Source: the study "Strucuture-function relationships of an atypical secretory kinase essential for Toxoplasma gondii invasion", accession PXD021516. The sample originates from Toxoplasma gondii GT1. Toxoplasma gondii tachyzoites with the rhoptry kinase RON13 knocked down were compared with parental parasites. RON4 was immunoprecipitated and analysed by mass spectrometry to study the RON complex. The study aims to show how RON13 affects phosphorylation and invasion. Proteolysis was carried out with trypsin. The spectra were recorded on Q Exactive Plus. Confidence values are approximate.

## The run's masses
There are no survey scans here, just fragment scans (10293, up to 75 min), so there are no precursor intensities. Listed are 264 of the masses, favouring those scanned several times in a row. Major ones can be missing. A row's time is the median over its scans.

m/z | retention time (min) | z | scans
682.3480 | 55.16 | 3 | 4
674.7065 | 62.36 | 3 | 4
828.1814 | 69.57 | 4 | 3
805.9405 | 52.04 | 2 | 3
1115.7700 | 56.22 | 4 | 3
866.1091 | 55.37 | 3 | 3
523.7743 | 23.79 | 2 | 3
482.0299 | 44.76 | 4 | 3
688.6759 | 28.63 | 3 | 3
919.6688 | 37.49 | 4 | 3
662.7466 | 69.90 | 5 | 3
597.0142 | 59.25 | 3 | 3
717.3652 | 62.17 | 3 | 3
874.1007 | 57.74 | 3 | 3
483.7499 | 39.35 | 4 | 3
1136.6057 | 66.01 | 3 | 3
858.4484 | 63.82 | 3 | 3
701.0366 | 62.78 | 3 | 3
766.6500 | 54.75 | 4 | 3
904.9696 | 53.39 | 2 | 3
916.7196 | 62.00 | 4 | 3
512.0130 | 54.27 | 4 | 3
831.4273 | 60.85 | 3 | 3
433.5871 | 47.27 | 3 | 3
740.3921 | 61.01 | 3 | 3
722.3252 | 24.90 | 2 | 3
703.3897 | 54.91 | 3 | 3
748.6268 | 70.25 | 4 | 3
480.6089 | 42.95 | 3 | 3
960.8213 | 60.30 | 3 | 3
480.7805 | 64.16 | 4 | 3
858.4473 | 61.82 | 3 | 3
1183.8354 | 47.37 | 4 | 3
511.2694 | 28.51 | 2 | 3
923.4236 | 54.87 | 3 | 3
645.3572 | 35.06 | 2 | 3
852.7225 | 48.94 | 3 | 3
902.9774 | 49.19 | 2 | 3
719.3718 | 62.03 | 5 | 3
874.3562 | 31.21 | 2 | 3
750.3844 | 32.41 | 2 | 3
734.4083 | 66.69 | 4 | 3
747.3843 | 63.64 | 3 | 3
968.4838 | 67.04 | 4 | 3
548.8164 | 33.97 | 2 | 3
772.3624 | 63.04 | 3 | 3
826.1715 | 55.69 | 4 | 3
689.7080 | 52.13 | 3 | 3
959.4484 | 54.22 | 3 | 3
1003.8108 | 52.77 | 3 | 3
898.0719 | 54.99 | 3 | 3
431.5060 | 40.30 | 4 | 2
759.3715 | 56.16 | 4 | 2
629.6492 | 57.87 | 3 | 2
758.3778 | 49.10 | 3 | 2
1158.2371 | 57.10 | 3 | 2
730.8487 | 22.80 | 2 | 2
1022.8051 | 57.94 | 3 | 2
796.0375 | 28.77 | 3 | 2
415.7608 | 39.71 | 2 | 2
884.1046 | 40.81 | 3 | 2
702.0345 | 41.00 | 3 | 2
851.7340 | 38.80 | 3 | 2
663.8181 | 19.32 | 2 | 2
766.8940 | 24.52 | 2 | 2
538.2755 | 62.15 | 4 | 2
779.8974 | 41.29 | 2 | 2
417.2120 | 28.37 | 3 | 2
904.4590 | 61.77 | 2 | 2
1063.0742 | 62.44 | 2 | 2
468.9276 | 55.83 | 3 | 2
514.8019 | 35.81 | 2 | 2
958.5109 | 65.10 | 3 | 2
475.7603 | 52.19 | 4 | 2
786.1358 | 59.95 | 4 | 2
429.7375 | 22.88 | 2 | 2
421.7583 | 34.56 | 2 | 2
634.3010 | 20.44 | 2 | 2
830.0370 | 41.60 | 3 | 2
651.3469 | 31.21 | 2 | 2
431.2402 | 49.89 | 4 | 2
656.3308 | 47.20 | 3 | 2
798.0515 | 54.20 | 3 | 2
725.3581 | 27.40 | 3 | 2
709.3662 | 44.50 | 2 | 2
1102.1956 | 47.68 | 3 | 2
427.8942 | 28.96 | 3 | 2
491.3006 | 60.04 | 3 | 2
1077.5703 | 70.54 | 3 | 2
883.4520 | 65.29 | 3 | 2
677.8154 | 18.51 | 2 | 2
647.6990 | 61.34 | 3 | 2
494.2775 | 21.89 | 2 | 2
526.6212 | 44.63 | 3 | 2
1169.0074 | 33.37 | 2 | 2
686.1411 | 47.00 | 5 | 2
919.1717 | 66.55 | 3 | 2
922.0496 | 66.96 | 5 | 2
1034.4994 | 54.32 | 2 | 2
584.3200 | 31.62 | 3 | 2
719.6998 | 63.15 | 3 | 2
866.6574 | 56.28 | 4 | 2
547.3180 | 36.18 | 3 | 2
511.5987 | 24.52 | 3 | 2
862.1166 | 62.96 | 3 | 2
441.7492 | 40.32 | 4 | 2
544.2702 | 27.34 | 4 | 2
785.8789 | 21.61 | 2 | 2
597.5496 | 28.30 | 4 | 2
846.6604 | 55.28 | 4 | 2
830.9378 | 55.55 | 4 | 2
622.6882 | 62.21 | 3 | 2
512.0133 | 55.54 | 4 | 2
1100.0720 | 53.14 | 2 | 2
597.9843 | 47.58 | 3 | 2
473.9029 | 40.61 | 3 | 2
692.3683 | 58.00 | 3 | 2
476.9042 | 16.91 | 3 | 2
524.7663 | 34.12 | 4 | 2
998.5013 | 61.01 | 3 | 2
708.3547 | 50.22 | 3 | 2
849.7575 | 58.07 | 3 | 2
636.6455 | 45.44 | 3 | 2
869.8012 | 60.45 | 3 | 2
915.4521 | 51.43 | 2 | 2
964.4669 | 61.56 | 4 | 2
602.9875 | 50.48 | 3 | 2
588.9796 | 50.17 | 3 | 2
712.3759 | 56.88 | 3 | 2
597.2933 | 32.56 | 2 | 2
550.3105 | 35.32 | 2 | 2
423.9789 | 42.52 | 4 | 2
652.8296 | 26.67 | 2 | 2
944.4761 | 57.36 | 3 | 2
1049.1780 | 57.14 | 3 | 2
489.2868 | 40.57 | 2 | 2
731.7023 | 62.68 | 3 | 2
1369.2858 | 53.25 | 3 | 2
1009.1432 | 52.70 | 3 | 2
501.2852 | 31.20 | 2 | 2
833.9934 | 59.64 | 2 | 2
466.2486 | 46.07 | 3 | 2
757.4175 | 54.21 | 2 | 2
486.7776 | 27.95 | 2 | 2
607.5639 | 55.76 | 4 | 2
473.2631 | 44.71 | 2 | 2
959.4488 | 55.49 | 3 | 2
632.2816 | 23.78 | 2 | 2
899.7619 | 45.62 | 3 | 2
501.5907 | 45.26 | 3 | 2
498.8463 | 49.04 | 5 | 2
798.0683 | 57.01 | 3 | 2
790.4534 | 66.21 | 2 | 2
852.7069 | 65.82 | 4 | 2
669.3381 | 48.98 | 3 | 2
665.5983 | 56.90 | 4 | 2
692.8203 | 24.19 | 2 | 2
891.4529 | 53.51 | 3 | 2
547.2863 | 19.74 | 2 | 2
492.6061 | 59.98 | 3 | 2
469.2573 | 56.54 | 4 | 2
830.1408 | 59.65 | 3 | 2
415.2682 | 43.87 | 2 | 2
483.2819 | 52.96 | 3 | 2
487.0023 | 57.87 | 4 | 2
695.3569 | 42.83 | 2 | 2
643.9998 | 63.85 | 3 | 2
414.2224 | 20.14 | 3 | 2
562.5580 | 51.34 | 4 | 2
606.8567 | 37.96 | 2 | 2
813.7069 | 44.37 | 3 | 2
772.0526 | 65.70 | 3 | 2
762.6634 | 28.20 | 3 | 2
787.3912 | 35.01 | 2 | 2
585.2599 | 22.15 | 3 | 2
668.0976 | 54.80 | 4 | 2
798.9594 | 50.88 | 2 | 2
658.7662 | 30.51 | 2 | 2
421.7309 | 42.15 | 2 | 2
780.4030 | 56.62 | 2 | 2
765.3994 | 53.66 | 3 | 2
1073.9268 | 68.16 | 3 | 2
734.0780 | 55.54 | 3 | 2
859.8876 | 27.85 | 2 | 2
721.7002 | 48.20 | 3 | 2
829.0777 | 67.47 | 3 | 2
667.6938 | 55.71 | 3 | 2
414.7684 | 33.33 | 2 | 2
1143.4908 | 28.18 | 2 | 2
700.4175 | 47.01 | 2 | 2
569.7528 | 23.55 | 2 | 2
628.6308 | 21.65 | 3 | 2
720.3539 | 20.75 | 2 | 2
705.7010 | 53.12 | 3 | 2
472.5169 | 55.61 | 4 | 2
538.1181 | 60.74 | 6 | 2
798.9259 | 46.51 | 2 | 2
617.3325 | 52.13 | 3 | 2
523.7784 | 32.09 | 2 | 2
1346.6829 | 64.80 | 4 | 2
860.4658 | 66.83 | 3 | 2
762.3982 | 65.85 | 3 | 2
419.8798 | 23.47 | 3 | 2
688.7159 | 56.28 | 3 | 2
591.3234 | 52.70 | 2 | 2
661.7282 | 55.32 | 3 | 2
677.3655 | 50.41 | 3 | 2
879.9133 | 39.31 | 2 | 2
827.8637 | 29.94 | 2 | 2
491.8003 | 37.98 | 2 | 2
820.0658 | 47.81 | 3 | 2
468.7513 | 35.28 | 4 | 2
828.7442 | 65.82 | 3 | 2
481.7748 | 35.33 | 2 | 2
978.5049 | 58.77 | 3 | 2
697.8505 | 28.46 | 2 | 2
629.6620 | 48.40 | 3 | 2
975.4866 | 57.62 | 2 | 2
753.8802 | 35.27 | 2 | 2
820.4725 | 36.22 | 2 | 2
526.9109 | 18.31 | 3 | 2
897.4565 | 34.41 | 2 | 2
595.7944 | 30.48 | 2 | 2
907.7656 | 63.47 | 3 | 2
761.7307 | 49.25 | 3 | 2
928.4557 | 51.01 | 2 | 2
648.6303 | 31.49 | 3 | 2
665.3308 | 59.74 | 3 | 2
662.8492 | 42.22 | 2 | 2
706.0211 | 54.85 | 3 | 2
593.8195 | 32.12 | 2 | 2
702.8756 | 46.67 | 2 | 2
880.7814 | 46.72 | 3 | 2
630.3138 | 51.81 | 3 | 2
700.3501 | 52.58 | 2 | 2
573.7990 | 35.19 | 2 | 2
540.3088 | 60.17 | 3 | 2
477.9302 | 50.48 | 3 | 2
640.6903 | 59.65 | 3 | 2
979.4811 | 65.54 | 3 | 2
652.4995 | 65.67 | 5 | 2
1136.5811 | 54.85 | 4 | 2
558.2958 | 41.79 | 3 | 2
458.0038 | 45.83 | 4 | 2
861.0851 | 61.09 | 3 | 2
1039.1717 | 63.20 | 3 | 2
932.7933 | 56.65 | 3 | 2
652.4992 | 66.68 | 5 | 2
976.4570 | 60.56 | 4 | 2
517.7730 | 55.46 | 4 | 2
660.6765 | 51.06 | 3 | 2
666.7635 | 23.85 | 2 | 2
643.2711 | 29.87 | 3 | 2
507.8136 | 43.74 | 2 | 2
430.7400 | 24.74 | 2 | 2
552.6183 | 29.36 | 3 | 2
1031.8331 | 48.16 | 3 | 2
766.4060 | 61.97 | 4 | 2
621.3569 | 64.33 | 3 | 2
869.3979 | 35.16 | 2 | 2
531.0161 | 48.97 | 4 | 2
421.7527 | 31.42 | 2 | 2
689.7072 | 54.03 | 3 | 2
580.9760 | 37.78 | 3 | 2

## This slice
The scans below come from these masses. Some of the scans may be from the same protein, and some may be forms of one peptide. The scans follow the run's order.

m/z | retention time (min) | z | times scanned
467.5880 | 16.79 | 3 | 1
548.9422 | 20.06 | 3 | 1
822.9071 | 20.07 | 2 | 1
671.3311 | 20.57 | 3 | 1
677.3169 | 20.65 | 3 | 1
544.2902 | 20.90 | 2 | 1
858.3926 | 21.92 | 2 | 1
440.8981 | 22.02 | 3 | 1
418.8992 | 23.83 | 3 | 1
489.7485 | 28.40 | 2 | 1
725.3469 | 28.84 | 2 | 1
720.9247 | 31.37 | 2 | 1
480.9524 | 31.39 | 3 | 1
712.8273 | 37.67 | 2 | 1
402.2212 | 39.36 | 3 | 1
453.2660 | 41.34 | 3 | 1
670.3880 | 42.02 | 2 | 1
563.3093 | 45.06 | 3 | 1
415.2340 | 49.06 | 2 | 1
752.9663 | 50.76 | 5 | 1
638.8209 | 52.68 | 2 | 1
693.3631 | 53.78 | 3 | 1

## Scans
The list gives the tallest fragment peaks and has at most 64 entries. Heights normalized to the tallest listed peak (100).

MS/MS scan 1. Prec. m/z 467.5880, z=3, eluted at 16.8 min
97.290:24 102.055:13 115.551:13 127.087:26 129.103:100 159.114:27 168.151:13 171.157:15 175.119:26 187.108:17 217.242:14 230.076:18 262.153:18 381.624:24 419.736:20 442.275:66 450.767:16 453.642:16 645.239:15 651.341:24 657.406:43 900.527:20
Fragment assignments: 175.119 = y1 +R | 442.275 = y4 +PVA | 657.406 = y6 +SK | 900.527 = y9 +GSV | 450.767 = y9 2+ | 651.341 = y13 2+ | 187.108 = b2 +VS | 159.114 = a2 | 102.055 = imm. E
Peptide call: VSEGQGSVSKPVAR - 90%
Protein: Formin FRM2 (TGGT1_206580, S7W9L4)

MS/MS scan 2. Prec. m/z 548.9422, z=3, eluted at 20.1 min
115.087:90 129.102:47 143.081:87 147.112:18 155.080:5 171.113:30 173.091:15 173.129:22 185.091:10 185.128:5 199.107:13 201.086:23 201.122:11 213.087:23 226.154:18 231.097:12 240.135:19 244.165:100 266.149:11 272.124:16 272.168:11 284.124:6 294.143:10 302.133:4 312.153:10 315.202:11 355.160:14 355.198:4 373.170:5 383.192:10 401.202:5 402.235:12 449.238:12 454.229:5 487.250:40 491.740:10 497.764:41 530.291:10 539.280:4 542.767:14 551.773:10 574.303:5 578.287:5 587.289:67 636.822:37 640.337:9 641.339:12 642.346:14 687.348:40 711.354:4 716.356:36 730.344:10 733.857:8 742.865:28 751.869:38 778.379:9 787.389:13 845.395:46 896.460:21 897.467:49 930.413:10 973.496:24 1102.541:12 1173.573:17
Fragment assignments: 147.112 = y1 +K | 244.165 = y2 +P | 315.202 = y3 +A | 402.235 = y4 +S | 530.291 = y5 +Q | 716.356 = y7 +GE | 845.395 = y8 +E | 973.496 = y9 +K | 487.250 = y9 2+ | 1102.541 = y10 +E | 551.773 = y10 2+ | 1173.573 = y11 +A | 587.289 = y11 2+ | 636.822 = y12 2+ +V | 687.348 = y13 2+ +T | 751.869 = y14 2+ +E | 787.389 = y15 2+ +A | 143.081 = b2 +AA | 272.124 = b3 +E | 373.170 = b4 +T | 129.102 = y1-H2O | 226.154 = y2-H2O | 542.767 = y10-H2O 2+ | 578.287 = y11-H2O 2+ | 742.865 = y14-H2O 2+ | 778.379 = y15-H2O 2+ | 355.160 = b4-H2O | 454.229 = b5-H2O | 115.087 = a2 | 171.113 = int VA | 173.091 = int AE-CO | 173.129 = int TV-CO | 201.086 = int AE | 201.122 = int TV | 213.087 = int ET-H2O | 231.097 = int ET | 284.124 = int AET-H2O | 302.133 = int AET | 401.202 = int AETV
Peptide call: AAETVAEKEGEQSAPK - 99%
Protein: Immune mapped protein 2 N-terminal domain-containing protein (TGGT1_232280, S7WBN4)

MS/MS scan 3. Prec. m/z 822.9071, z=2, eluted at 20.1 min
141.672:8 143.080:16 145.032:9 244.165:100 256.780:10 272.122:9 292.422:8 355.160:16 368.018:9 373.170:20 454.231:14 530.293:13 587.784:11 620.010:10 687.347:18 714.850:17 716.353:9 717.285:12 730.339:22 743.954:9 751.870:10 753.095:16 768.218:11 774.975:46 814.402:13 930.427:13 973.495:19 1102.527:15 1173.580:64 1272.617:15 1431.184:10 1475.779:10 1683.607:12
Same neutral mass as scan 2, in a different charge state and at about the same time. Shared peaks include that scan's y2, y5, y7, y9, y10, y11, y13 2+ and y14 2+.
Fragment assignments: 244.165 = y2 +PK | 530.293 = y5 +QSA | 716.353 = y7 +GE | 973.495 = y9 +KE | 1102.527 = y10 +E | 1173.580 = y11 +A | 687.347 = y13 2+ +TV | 751.870 = y14 2+ +E | 143.080 = b2 +AA | 272.122 = b3 +E | 373.170 = b4 +T | 355.160 = b4-H2O | 454.231 = b5-H2O | 814.402 = precursor-NH3 2+
Peptide call: AAETVAEKEGEQSAPK - 99%
Protein: Immune mapped protein 2 N-terminal domain-containing protein (TGGT1_232280, S7WBN4)

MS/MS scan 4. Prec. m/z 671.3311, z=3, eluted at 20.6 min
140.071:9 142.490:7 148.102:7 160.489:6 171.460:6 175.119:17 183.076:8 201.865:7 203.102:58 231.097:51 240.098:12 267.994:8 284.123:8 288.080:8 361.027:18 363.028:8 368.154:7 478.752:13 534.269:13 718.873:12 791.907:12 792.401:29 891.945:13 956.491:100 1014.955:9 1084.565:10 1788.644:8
Fragment assignments: 175.119 = y1 +R | 956.491 = y8 | 478.752 = y8 2+ | 1084.565 = y9 +Q | 791.907 = y13 2+ | 231.097 = b2 +TE | 534.269 = y9-NH3 2+ | 718.873 = y12-NH3 2+ | 284.123 = b3-H2O | 203.102 = a2
Peptide call: TEAQEQLQQPENAQNKR - 90%
Protein: Uncharacterized protein (TGGT1_240220, S7W071)

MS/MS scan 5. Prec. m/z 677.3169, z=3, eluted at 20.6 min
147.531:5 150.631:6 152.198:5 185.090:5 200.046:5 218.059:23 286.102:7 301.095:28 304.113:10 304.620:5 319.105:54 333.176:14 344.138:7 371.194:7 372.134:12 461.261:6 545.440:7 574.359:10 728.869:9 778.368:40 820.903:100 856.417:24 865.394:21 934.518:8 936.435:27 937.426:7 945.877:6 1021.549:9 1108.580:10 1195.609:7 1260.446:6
Fragment assignments: 333.176 = y3 +GEK | 574.359 = y5 +LK | 934.518 = y9 | 1021.549 = y10 +S | 1108.580 = y11 +S | 1195.609 = y12 +S | 820.903 = y17 2+ | 856.417 = y18 2+ +A | 218.059 = b2 +C(cam)G | 319.105 = b3 +T | 200.046 = b2-H2O | 301.095 = b3-H2O | 372.134 = b4-H2O | 185.090 = int PS
Peptide call: C(cam)GTAPSSSSSSSSSSVLKGEK - 99%
Protein: Putative splicesome-associated protein (TGGT1_221950, S7ULB8)

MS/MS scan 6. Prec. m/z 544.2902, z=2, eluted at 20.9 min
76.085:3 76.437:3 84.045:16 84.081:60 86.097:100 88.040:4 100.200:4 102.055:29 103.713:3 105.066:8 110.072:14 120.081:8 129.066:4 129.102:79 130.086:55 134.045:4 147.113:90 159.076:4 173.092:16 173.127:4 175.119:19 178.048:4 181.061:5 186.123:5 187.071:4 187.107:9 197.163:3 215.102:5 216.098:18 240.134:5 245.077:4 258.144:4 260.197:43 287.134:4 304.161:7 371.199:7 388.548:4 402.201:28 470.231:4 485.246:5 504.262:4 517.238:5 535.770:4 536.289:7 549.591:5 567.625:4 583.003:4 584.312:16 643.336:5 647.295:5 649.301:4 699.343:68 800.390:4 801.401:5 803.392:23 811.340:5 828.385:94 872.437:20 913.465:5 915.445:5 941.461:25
Fragment assignments: 147.113 = y1 +K | 260.197 = y2 +I | 504.262 = y4 +DE | 371.199 = b3 +RVD | 485.246 = b4 +N | 584.312 = b5 +V | 699.343 = b6 +D | 828.385 = b7 +E | 941.461 = b8 +I | 129.102 = y1-H2O | 130.086 = y1-NH3 | 913.465 = y8-H2O | 800.390 = a7 | 535.770 = precursor-NH3 2+ | 187.107 = int VD-CO | 215.102 = int VD | 245.077 = int DE | 84.045 = imm. E-H2O | 84.081 = imm. K-NH3 | 86.097 = imm. L/I | 88.040 = imm. D | 102.055 = imm. E
Peptide call: RVDNVDEIK - 99%
Protein: Immune mapped protein 2 N-terminal domain-containing protein (TGGT1_232280, S7WBN4)

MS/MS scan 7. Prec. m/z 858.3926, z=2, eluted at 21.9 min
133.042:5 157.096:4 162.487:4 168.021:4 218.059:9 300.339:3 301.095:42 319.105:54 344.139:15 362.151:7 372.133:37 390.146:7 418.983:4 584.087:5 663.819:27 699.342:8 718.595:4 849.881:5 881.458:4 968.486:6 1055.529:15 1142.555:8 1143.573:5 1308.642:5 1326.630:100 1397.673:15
Relative to scan 5, the neutral mass is about 314.16 Da lighter. Recurring here: scan 5's b2 and b3. Shifted by that mass, divided by the ion's charge: that scan's y12 to 881.458 (y9 here), y17 2+ to 663.819 (y14 2+ here), y18 2+ to 699.342 (y15 2+ here).
Fragment assignments: 881.458 = y9 | 968.486 = y10 +S | 1055.529 = y11 +S | 1142.555 = y12 +S | 1326.630 = y14 +PS | 663.819 = y14 2+ | 1397.673 = y15 +A | 699.342 = y15 2+ | 218.059 = b2 +C(cam)G | 319.105 = b3 +T | 390.146 = b4 +A | 1308.642 = y14-H2O | 301.095 = b3-H2O | 372.133 = b4-H2O | 133.042 = a1 | 362.151 = a4 | 849.881 = precursor-NH3 2+
Peptide call: C(cam)GTAPSSSSSSSSSSVLK - 90%
Protein: Putative splicesome-associated protein (TGGT1_221950, S7ULB8)

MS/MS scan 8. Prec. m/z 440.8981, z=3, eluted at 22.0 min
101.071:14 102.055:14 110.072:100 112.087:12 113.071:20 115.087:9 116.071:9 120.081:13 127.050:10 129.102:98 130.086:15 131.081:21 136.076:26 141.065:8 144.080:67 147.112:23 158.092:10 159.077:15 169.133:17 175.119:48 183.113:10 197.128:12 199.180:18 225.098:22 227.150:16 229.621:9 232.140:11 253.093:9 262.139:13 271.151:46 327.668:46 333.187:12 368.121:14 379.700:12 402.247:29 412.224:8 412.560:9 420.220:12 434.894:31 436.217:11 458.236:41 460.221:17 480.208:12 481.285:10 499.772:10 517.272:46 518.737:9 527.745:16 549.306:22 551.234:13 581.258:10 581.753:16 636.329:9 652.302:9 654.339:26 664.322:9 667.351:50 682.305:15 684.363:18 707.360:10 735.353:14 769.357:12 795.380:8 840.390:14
Fragment assignments: 175.119 = y1 +R | 402.247 = y3 +QV | 517.272 = y4 +D | 327.668 = y5 2+ +H | 769.357 = y6 +D | 840.390 = y7 +A | 271.151 = b2 +RN | 481.285 = b4 +PL | 667.351 = b6 +AD | 460.221 = b8 2+ +HD | 158.092 = y1-NH3 | 232.140 = b4-H2O 2+ | 434.894 = precursor-H2O 3+ | 368.121 = int DHD | 101.071 = imm. Q | 110.072 = imm. H | 112.087 = imm. R-NH3
Peptide call: RNPLADHDQVR - 99%
Protein: Putative splicesome-associated protein (TGGT1_221950, S7ULB8)

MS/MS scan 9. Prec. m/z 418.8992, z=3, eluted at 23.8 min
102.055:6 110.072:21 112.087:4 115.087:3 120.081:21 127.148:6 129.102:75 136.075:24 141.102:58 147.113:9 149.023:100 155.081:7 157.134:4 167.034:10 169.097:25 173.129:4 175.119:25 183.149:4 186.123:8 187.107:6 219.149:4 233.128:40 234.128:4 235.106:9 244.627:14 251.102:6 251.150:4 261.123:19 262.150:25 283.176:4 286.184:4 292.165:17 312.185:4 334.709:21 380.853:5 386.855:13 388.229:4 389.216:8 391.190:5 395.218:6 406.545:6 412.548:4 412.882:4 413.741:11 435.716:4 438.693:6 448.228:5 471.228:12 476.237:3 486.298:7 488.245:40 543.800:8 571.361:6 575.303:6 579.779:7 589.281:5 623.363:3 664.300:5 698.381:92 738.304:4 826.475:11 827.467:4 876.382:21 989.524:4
Fragment assignments: 175.119 = y1 +R | 262.150 = y2 +S | 391.190 = y3 +E | 488.245 = y4 +P | 244.627 = y4 2+ | 698.381 = y6 +PI | 826.475 = y7 +K | 413.741 = y7 2+ | 543.800 = y9 2+ +PY | 395.218 = y10 3+ +P | 169.097 = b2 +AP | 292.165 = y5-H2O 2+ | 141.102 = a2 | 233.128 = int PY-CO | 261.123 = int PY | 389.216 = int PYK | 102.055 = imm. E | 112.087 = imm. R-NH3 | 136.075 = imm. Y
Peptide call: APPYKPIPESR - 99%
Protein: Immune mapped protein 2 N-terminal domain-containing protein (TGGT1_232280, S7WBN4)

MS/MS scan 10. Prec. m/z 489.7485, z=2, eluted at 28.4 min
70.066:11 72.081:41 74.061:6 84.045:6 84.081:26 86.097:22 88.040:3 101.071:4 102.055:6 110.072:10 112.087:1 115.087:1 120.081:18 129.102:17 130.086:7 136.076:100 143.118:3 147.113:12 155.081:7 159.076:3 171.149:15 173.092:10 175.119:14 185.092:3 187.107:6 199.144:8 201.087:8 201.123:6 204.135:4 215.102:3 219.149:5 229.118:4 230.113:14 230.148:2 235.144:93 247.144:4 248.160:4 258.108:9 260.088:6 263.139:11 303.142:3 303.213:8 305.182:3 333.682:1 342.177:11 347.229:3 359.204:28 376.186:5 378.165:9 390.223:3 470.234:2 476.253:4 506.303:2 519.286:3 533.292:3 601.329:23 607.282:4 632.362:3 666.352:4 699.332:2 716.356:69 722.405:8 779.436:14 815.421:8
Fragment assignments: 175.119 = y1 +R | 359.204 = y3 +PS | 601.329 = y5 +LE | 716.356 = y6 +D | 815.421 = y7 +V | 263.139 = b2 +YV | 378.165 = b3 +D | 342.177 = y3-NH3 | 470.234 = y4-H2O | 699.332 = b6-H2O | 235.144 = a2 | 185.092 = int PS | 187.107 = int VD-CO | 201.123 = int DL-CO | 215.102 = int VD | 229.118 = int DL | 70.066 = imm. P | 72.081 = imm. V | 84.045 = imm. E-H2O | 86.097 = imm. L/I | 88.040 = imm. D | 102.055 = imm. E | 112.087 = imm. R-NH3 | 136.076 = imm. Y
Peptide call: YVDLEPSR - 98%
Protein: Kelch motif protein (TGGT1_319340, S7UK33)

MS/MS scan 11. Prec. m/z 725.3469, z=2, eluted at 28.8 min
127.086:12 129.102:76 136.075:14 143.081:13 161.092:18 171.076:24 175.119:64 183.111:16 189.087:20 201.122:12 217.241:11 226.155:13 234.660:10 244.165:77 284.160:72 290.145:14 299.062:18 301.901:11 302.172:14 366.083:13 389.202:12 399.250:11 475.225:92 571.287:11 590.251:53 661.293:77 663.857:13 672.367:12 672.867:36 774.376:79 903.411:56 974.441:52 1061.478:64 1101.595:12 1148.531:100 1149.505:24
Fragment assignments: 175.119 = y1 +R | 290.145 = y2 +D | 475.225 = y4 +GQ | 590.251 = y5 +D | 661.293 = y6 +A | 774.376 = y7 +L | 903.411 = y8 +E | 974.441 = y9 +A | 1061.478 = y10 +S | 1148.531 = y11 +S | 189.087 = b2 +ST | 302.172 = b3 +L | 389.202 = b4 +S | 171.076 = b2-H2O | 284.160 = b3-H2O | 161.092 = a2 | 183.111 = int LS-H2O | 201.122 = int LS
Peptide call: STLSSAELADGQDR - 99%
Protein: Uncharacterized protein (TGGT1_240220, S7W071)

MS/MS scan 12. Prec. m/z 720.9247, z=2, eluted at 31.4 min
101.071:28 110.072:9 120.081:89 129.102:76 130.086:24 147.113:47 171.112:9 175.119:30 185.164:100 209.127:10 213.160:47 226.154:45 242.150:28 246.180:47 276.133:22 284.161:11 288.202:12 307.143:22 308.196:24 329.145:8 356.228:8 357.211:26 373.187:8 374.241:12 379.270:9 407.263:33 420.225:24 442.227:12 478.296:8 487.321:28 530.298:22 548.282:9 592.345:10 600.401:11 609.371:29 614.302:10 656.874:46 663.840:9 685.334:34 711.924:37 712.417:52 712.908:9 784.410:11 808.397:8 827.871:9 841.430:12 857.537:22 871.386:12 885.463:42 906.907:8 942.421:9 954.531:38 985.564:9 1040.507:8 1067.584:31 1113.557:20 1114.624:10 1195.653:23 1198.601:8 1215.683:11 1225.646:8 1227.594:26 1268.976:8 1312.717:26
Fragment assignments: 147.113 = y1 +K | 246.180 = y2 +V | 374.241 = y3 +Q | 487.321 = y4 +L | 600.401 = y5 +L | 857.537 = y8 +GTV | 1114.624 = y10 +EQ | 1215.683 = y11 +T | 1312.717 = y12 +P | 656.874 = y12 2+ | 226.154 = b2 +KP | 841.430 = b8 | 954.531 = b9 +L | 1067.584 = b10 +L | 1195.653 = b11 +Q | 129.102 = y1-H2O | 130.086 = y1-NH3 | 356.228 = y3-H2O | 357.211 = y3-NH3 | 209.127 = b2-NH3 | 711.924 = precursor-H2O 2+ | 712.417 = precursor-NH3 2+ | 101.071 = imm. Q
Peptide call: KPTEQGTVLLQVK - 99%
Protein: Immune mapped protein 2 N-terminal domain-containing protein (TGGT1_232280, S7WBN4)
Looks chimeric with: IVNDLTVHQLC(cam)K/2 at m/z 720.39, with 213.160 = b2 | 307.143 = y2 | 420.225 = y3 | 442.227 = b4 | 548.282 = y4 | 784.410 = y6

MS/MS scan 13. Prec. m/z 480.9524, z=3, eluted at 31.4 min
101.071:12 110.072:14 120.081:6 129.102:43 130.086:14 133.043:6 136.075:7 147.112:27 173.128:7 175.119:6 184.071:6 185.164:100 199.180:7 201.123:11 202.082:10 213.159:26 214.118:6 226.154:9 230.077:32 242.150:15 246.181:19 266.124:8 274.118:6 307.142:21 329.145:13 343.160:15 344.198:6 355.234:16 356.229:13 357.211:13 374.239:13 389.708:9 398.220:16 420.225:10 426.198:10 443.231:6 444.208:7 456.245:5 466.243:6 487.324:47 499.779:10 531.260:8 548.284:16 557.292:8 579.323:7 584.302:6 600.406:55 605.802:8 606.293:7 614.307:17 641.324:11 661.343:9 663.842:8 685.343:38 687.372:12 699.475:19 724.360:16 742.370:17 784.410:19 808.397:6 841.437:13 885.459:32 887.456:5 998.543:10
Same neutral mass as scan 12, at another charge and at about the same time. Shared peaks include that scan's b2, b8, y1, y2, y3, y4 and y5.
Fragment assignments: 147.112 = y1 +K | 246.181 = y2 +V | 374.239 = y3 +Q | 487.324 = y4 +L | 600.406 = y5 +L | 699.475 = y6 +V | 226.154 = b2 +KP | 456.245 = b4 +TE | 584.302 = b5 +Q | 641.324 = b6 +G | 742.370 = b7 +T | 841.437 = b8 +V | 129.102 = y1-H2O | 130.086 = y1-NH3 | 356.229 = y3-H2O | 357.211 = y3-NH3 | 724.360 = b7-H2O | 355.234 = int LLQ | 101.071 = imm. Q
Peptide call: KPTEQGTVLLQVK - 99%
Protein: Immune mapped protein 2 N-terminal domain-containing protein (TGGT1_232280, S7WBN4)
Looks chimeric with: IVNDLTVHQLC(cam)K/3 at m/z 480.59, with 213.159 = b2 | 307.142 = y2 | 420.225 = y3 | 548.284 = y4 | 685.343 = y5 | 784.410 = y6 | 885.459 = y7 | 998.543 = y8

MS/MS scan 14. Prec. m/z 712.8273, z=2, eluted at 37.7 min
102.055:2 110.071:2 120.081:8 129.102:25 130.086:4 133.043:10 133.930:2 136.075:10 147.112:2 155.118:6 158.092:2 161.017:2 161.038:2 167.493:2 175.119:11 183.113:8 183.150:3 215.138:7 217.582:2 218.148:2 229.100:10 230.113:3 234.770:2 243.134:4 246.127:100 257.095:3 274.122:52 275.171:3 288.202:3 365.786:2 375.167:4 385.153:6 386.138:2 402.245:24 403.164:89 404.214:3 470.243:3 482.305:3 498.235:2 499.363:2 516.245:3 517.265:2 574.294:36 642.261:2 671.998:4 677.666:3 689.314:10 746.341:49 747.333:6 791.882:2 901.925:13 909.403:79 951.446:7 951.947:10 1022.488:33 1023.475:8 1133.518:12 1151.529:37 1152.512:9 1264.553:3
Fragment assignments: 175.119 = y1 +R | 288.202 = y2 +L | 402.245 = y3 +N | 574.294 = y5 +GD | 689.314 = y6 +D | 746.341 = y7 +G | 909.403 = y8 +Y | 1022.488 = y9 +I | 1151.529 = y10 +E | 274.122 = b2 +C(cam)L | 403.164 = b3 +E | 516.245 = b4 +I | 158.092 = y1-NH3 | 1133.518 = y10-H2O | 385.153 = b3-H2O | 498.235 = b4-H2O | 133.043 = a1 | 246.127 = a2 | 375.167 = a3 | 215.138 = int LE-CO | 243.134 = int LE | 102.055 = imm. E | 136.075 = imm. Y
Peptide call: C(cam)LEIYGDGDNLR - 99%
Protein: Putative splicesome-associated protein (TGGT1_221950, S7ULB8)

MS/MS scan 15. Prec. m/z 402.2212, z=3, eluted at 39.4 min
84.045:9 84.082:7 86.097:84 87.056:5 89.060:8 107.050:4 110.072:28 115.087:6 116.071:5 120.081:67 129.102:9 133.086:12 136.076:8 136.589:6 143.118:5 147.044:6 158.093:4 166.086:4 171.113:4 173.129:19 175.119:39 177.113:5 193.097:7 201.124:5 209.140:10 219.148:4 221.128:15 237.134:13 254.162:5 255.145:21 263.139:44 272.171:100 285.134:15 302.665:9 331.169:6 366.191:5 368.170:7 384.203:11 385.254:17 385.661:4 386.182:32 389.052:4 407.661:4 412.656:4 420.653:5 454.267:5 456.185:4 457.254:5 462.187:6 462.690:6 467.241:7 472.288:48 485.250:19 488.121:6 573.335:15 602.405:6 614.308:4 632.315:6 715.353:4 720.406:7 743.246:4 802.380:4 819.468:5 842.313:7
Fragment assignments: 175.119 = y1 +R | 272.171 = y2 +P | 136.589 = y2 2+ | 385.254 = y3 +I | 472.288 = y4 +S | 573.335 = y5 +T | 720.406 = y6 +F | 819.468 = y7 +V | 386.182 = b3 +TFH | 485.250 = b4 +V | 632.315 = b5 +F | 467.241 = b8 2+ +TSI | 158.093 = y1-NH3 | 254.162 = y2-H2O | 255.145 = y2-NH3 | 368.170 = b3-H2O | 614.308 = b5-H2O | 715.353 = b6-H2O | 802.380 = b7-H2O | 221.128 = a2 | 457.254 = a4 | 173.129 = int SI-CO | 201.124 = int SI | 209.140 = int HV-CO | 237.134 = int HV | 285.134 = int FH | 384.203 = int FHV | 86.097 = imm. L/I | 110.072 = imm. H | 120.081 = imm. F
Peptide call: TFHVFTSIPR - 99%
Protein: Putative splicesome-associated protein (TGGT1_221950, S7ULB8)

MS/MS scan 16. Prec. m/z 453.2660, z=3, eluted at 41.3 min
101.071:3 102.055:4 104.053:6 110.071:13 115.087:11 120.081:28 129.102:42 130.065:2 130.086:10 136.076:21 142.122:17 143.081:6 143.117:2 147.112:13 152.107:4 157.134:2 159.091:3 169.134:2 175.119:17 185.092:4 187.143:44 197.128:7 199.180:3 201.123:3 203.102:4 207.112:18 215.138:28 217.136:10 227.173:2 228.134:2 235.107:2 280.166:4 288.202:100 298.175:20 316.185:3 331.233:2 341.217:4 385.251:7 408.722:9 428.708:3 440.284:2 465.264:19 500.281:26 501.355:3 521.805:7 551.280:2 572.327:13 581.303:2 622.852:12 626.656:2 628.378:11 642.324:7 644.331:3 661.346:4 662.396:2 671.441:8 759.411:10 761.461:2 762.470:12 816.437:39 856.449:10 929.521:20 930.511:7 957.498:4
Fragment assignments: 175.119 = y1 +R | 288.202 = y2 +L | 500.281 = y4 +PD | 628.378 = y5 +K | 759.411 = y6 +M | 816.437 = y7 +G | 408.722 = y7 2+ | 929.521 = y8 +L | 465.264 = y8 2+ | 521.805 = y9 2+ +L | 572.327 = y10 2+ +T | 622.852 = y11 2+ +T | 215.138 = b2 +IT | 316.185 = b3 +T | 197.128 = b2-H2O | 298.175 = b3-H2O | 187.143 = a2 | 185.092 = int TT-H2O | 199.180 = int LL-CO | 203.102 = int TT | 227.173 = int LL | 104.053 = imm. M
Peptide call: ITTLLGMKPDLR - 99%
Protein: Kelch motif protein (TGGT1_319340, S7UK33)

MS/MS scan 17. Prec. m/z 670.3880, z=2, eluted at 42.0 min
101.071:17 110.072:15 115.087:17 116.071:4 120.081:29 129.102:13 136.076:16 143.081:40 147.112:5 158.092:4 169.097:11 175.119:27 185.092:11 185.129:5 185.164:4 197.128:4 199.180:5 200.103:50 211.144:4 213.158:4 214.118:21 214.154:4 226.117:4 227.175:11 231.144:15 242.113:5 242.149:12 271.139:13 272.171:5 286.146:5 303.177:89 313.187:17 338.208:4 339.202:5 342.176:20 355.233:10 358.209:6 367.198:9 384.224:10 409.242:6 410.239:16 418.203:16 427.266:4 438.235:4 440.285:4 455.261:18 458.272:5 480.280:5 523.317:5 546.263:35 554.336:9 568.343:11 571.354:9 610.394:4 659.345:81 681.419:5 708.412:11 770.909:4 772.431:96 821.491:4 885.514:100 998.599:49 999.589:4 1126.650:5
Fragment assignments: 175.119 = y1 +R | 303.177 = y2 +Q | 418.203 = y3 +D | 546.263 = y4 +Q | 659.345 = y5 +L | 772.431 = y6 +L | 885.514 = y7 +L | 998.599 = y8 +L | 1126.650 = y9 +Q | 143.081 = b2 +AA | 214.118 = b3 +A | 342.176 = b4 +Q | 455.261 = b5 +L | 568.343 = b6 +L | 681.419 = b7 +L | 158.092 = y1-NH3 | 286.146 = y2-NH3 | 438.235 = b5-NH3 | 115.087 = a2 | 427.266 = a5 | 199.180 = int LL-CO | 200.103 = int AQ | 214.154 = int QL-CO | 227.175 = int LL | 242.149 = int QL | 271.139 = int AAQ | 313.187 = int AQL | 355.233 = int QLL | 384.224 = int AAQL | 101.071 = imm. Q
Peptide call: AAAQLLLLQDQR - 99%
Protein: Putative splicesome-associated protein (TGGT1_221950, S7ULB8)

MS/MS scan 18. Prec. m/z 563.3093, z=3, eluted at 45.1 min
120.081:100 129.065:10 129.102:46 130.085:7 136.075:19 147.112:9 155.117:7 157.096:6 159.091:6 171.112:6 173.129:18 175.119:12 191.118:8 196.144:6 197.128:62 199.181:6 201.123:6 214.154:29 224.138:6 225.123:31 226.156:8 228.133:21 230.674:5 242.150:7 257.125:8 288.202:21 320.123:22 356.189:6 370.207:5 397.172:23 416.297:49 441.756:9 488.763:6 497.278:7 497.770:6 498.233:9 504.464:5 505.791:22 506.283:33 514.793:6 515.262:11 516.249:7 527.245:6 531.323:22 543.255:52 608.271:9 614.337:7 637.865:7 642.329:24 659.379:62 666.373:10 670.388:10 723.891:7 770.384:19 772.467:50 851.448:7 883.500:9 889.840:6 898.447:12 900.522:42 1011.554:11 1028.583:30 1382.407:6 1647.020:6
Fragment assignments: 147.112 = y1 +K | 416.297 = y3 +LR | 531.323 = y4 +D | 659.379 = y5 +Q | 772.467 = y6 +I | 900.522 = y7 +Q | 1028.583 = y8 +Q | 514.793 = y8 2+ | 637.865 = y10 2+ +FV | 666.373 = y11 2+ +G | 723.891 = y12 2+ +D | 242.150 = b2 +QL | 129.102 = y1-H2O | 130.085 = y1-NH3 | 883.500 = y7-NH3 | 441.756 = y7-H2O 2+ | 1011.554 = y8-NH3 | 505.791 = y8-H2O 2+ | 506.283 = y8-NH3 2+ | 224.138 = b2-H2O | 225.123 = b2-NH3 | 397.172 = b4-NH3 | 543.255 = b5-H2O | 642.329 = b6-H2O | 770.384 = b7-H2O | 898.447 = b8-H2O | 214.154 = a2 | 228.133 = int VQ | 257.125 = int QQ | 320.123 = int DGF | 370.207 = int QQI | 120.081 = imm. F
Peptide call: QLDGFVQQIQDLRK - 99%
Protein: Kelch motif protein (TGGT1_319340, S7UK33)

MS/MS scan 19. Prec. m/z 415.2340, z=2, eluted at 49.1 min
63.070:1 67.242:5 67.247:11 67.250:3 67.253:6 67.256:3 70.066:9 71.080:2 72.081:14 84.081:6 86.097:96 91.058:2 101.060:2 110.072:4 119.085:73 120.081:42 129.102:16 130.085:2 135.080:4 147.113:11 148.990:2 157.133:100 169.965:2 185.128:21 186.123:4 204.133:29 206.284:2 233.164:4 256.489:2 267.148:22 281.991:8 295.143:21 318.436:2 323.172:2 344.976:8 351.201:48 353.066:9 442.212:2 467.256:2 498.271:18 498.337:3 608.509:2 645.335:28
Fragment assignments: 147.113 = y1 +K | 204.133 = y2 +G | 351.201 = y3 +F | 498.271 = y4 +F | 645.335 = y5 +F | 323.172 = y5 2+ | 185.128 = b2 +AL | 129.102 = y1-H2O | 130.085 = y1-NH3 | 186.123 = y2-H2O | 157.133 = a2 | 267.148 = int FF-CO | 295.143 = int FF | 442.212 = int FFF | 84.081 = imm. K-NH3 | 86.097 = imm. L/I | 120.081 = imm. F
Peptide call: ALFFFGK - 99%
Protein: Kelch motif protein (TGGT1_319340, S7UK33)

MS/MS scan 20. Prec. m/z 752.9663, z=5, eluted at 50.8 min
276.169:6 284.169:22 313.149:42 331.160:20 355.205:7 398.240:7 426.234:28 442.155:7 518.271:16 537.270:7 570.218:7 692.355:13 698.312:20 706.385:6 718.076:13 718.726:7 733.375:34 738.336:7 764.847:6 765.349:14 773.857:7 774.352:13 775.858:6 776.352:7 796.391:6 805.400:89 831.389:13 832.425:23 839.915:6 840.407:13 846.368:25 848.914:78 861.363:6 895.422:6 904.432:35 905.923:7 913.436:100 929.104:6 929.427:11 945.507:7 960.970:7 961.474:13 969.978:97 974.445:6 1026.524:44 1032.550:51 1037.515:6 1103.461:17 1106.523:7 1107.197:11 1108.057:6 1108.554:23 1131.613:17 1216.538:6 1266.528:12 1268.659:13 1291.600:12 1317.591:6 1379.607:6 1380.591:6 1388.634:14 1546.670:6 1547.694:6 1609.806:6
Fragment assignments: 284.169 = y2 +HK | 355.205 = y3 +A | 518.271 = y4 +Y | 733.375 = y6 +SQ | 832.425 = y7 +V | 945.507 = y8 +L | 1032.550 = y9 +S | 1131.613 = y10 +V | 1268.659 = y11 +H | 692.355 = y12 2+ +D | 1609.806 = y14 +PE | 805.400 = y14 2+ | 537.270 = y14 3+ | 848.914 = y15 2+ +S | 913.436 = y16 2+ +E | 969.978 = y17 2+ +L | 1026.524 = y18 2+ +L | 1108.057 = y19 2+ +Y | 1106.523 = y30 3+ | 331.160 = b4 | 738.336 = b15 2+ | 773.857 = b16 2+ +A | 796.391 = y14-H2O 2+ | 839.915 = y15-H2O 2+ | 840.407 = y15-NH3 2+ | 904.432 = y16-H2O 2+ | 960.970 = y17-H2O 2+ | 961.474 = y17-NH3 2+ | 313.149 = b4-H2O | 426.234 = b5-H2O | 831.389 = b8-H2O | 764.847 = b16-H2O 2+ | 765.349 = b16-NH3 2+ | 846.368 = b17-H2O 2+ | 276.169 = int FK | 442.155 = int PGDGD
Peptide call: SAATIEEFKPGDGDGAYLLESPEDHVSLVSQYAHK - 99%
Protein: Immune mapped protein 2 N-terminal domain-containing protein (TGGT1_232280, S7WBN4)

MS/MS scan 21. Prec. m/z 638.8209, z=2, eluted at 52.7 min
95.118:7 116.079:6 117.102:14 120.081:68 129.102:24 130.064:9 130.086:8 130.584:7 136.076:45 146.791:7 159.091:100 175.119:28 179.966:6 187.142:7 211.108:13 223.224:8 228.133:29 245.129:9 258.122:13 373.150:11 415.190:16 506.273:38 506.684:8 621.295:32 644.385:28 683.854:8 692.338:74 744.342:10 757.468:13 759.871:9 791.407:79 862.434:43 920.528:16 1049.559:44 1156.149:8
Fragment assignments: 175.119 = y1 +R | 506.273 = y4 +MLS | 621.295 = y5 +D | 692.338 = y6 +A | 791.407 = y7 +V | 862.434 = y8 +A | 415.190 = b3 +LDW | 211.108 = b2-H2O | 245.129 = int ML | 258.122 = int WA | 373.150 = int DWA | 159.091 = imm. W
Peptide call: LDWAVADMLSR - 99%
Protein: Putative splicesome-associated protein (TGGT1_221950, S7ULB8)

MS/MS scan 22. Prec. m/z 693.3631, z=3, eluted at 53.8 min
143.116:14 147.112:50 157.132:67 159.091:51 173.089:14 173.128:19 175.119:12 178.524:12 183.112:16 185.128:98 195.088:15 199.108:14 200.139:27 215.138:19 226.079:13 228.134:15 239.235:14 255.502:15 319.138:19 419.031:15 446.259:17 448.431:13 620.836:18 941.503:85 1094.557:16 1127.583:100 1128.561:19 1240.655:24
Fragment assignments: 147.112 = y1 +K | 446.259 = y4 +GEI | 941.503 = y9 | 1127.583 = y10 +W | 1240.655 = y11 +L | 620.836 = y11 2+ | 185.128 = b2 +LA | 157.132 = a2 | 319.138 = int NGF | 159.091 = imm. W
Peptide call: LAATYNGFLWASSHLGEIK - 90%
Protein: Immune mapped protein 2 N-terminal domain-containing protein (TGGT1_232280, S7WBN4)

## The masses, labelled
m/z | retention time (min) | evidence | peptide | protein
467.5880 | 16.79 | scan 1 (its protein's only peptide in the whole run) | VSEGQGSVSKPVAR | Formin FRM2 (S7W9L4) (rests on one peptide)
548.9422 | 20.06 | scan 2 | AAETVAEKEGEQSAPK | Immune mapped protein 2 N-terminal domain-containing protein (S7WBN4)
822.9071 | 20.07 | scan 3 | AAETVAEKEGEQSAPK | Immune mapped protein 2 N-terminal domain-containing protein (S7WBN4)
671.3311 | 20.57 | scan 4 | TEAQEQLQQPENAQNKR | Uncharacterized protein (S7W071)
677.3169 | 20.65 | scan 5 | C(cam)GTAPSSSSSSSSSSVLKGEK | Putative splicesome-associated protein (S7ULB8)
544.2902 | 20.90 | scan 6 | RVDNVDEIK | Immune mapped protein 2 N-terminal domain-containing protein (S7WBN4)
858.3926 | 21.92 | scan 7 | C(cam)GTAPSSSSSSSSSSVLK | Putative splicesome-associated protein (S7ULB8)
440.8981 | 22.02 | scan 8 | RNPLADHDQVR | Putative splicesome-associated protein (S7ULB8)
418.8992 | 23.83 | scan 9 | APPYKPIPESR | Immune mapped protein 2 N-terminal domain-containing protein (S7WBN4)
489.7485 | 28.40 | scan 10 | YVDLEPSR | Kelch motif protein (S7UK33)
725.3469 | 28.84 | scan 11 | STLSSAELADGQDR | Uncharacterized protein (S7W071)
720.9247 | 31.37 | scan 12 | KPTEQGTVLLQVK | Immune mapped protein 2 N-terminal domain-containing protein (S7WBN4)
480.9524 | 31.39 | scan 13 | KPTEQGTVLLQVK | Immune mapped protein 2 N-terminal domain-containing protein (S7WBN4)
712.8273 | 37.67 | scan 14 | C(cam)LEIYGDGDNLR | Putative splicesome-associated protein (S7ULB8)
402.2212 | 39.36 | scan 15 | TFHVFTSIPR | Putative splicesome-associated protein (S7ULB8)
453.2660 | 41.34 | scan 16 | ITTLLGMKPDLR | Kelch motif protein (S7UK33)
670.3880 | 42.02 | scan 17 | AAAQLLLLQDQR | Putative splicesome-associated protein (S7ULB8)
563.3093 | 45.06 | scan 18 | QLDGFVQQIQDLRK | Kelch motif protein (S7UK33)
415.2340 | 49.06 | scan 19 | ALFFFGK | Kelch motif protein (S7UK33)
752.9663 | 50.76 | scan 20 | SAATIEEFKPGDGDGAYLLESPEDHVSLVSQYAHK | Immune mapped protein 2 N-terminal domain-containing protein (S7WBN4)
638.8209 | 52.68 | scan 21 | LDWAVADMLSR | Putative splicesome-associated protein (S7ULB8)
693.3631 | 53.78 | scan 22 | LAATYNGFLWASSHLGEIK | Immune mapped protein 2 N-terminal domain-containing protein (S7WBN4)

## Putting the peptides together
- Scans 2, 3, 6, 9, 12, 13, 20 and 22: 6 peptides of Immune mapped protein 2 N-terminal domain-containing protein (TGGT1_232280, S7WBN4). These scans cover residues 27-85, 122-140, 183-198 and 252-260 of its 275 residues.
- Scans 4 and 11: 2 peptides of Uncharacterized protein (TGGT1_240220, S7W071). These scans cover residues 781-794 and 959-975 of its 1539 residues.
- Scans 5, 7, 8, 14, 15, 17 and 21: 7 peptides of Putative splicesome-associated protein (TGGT1_221950, S7ULB8). These scans cover residues 22-54, 62-72, 80-91, 237-246 and 273-283 of its 559 residues.
- Scans 10, 16, 18 and 19: 4 peptides of Kelch motif protein (TGGT1_319340, S7UK33). These scans cover residues 127-138, 191-198, 206-219 and 269-275 of its 481 residues.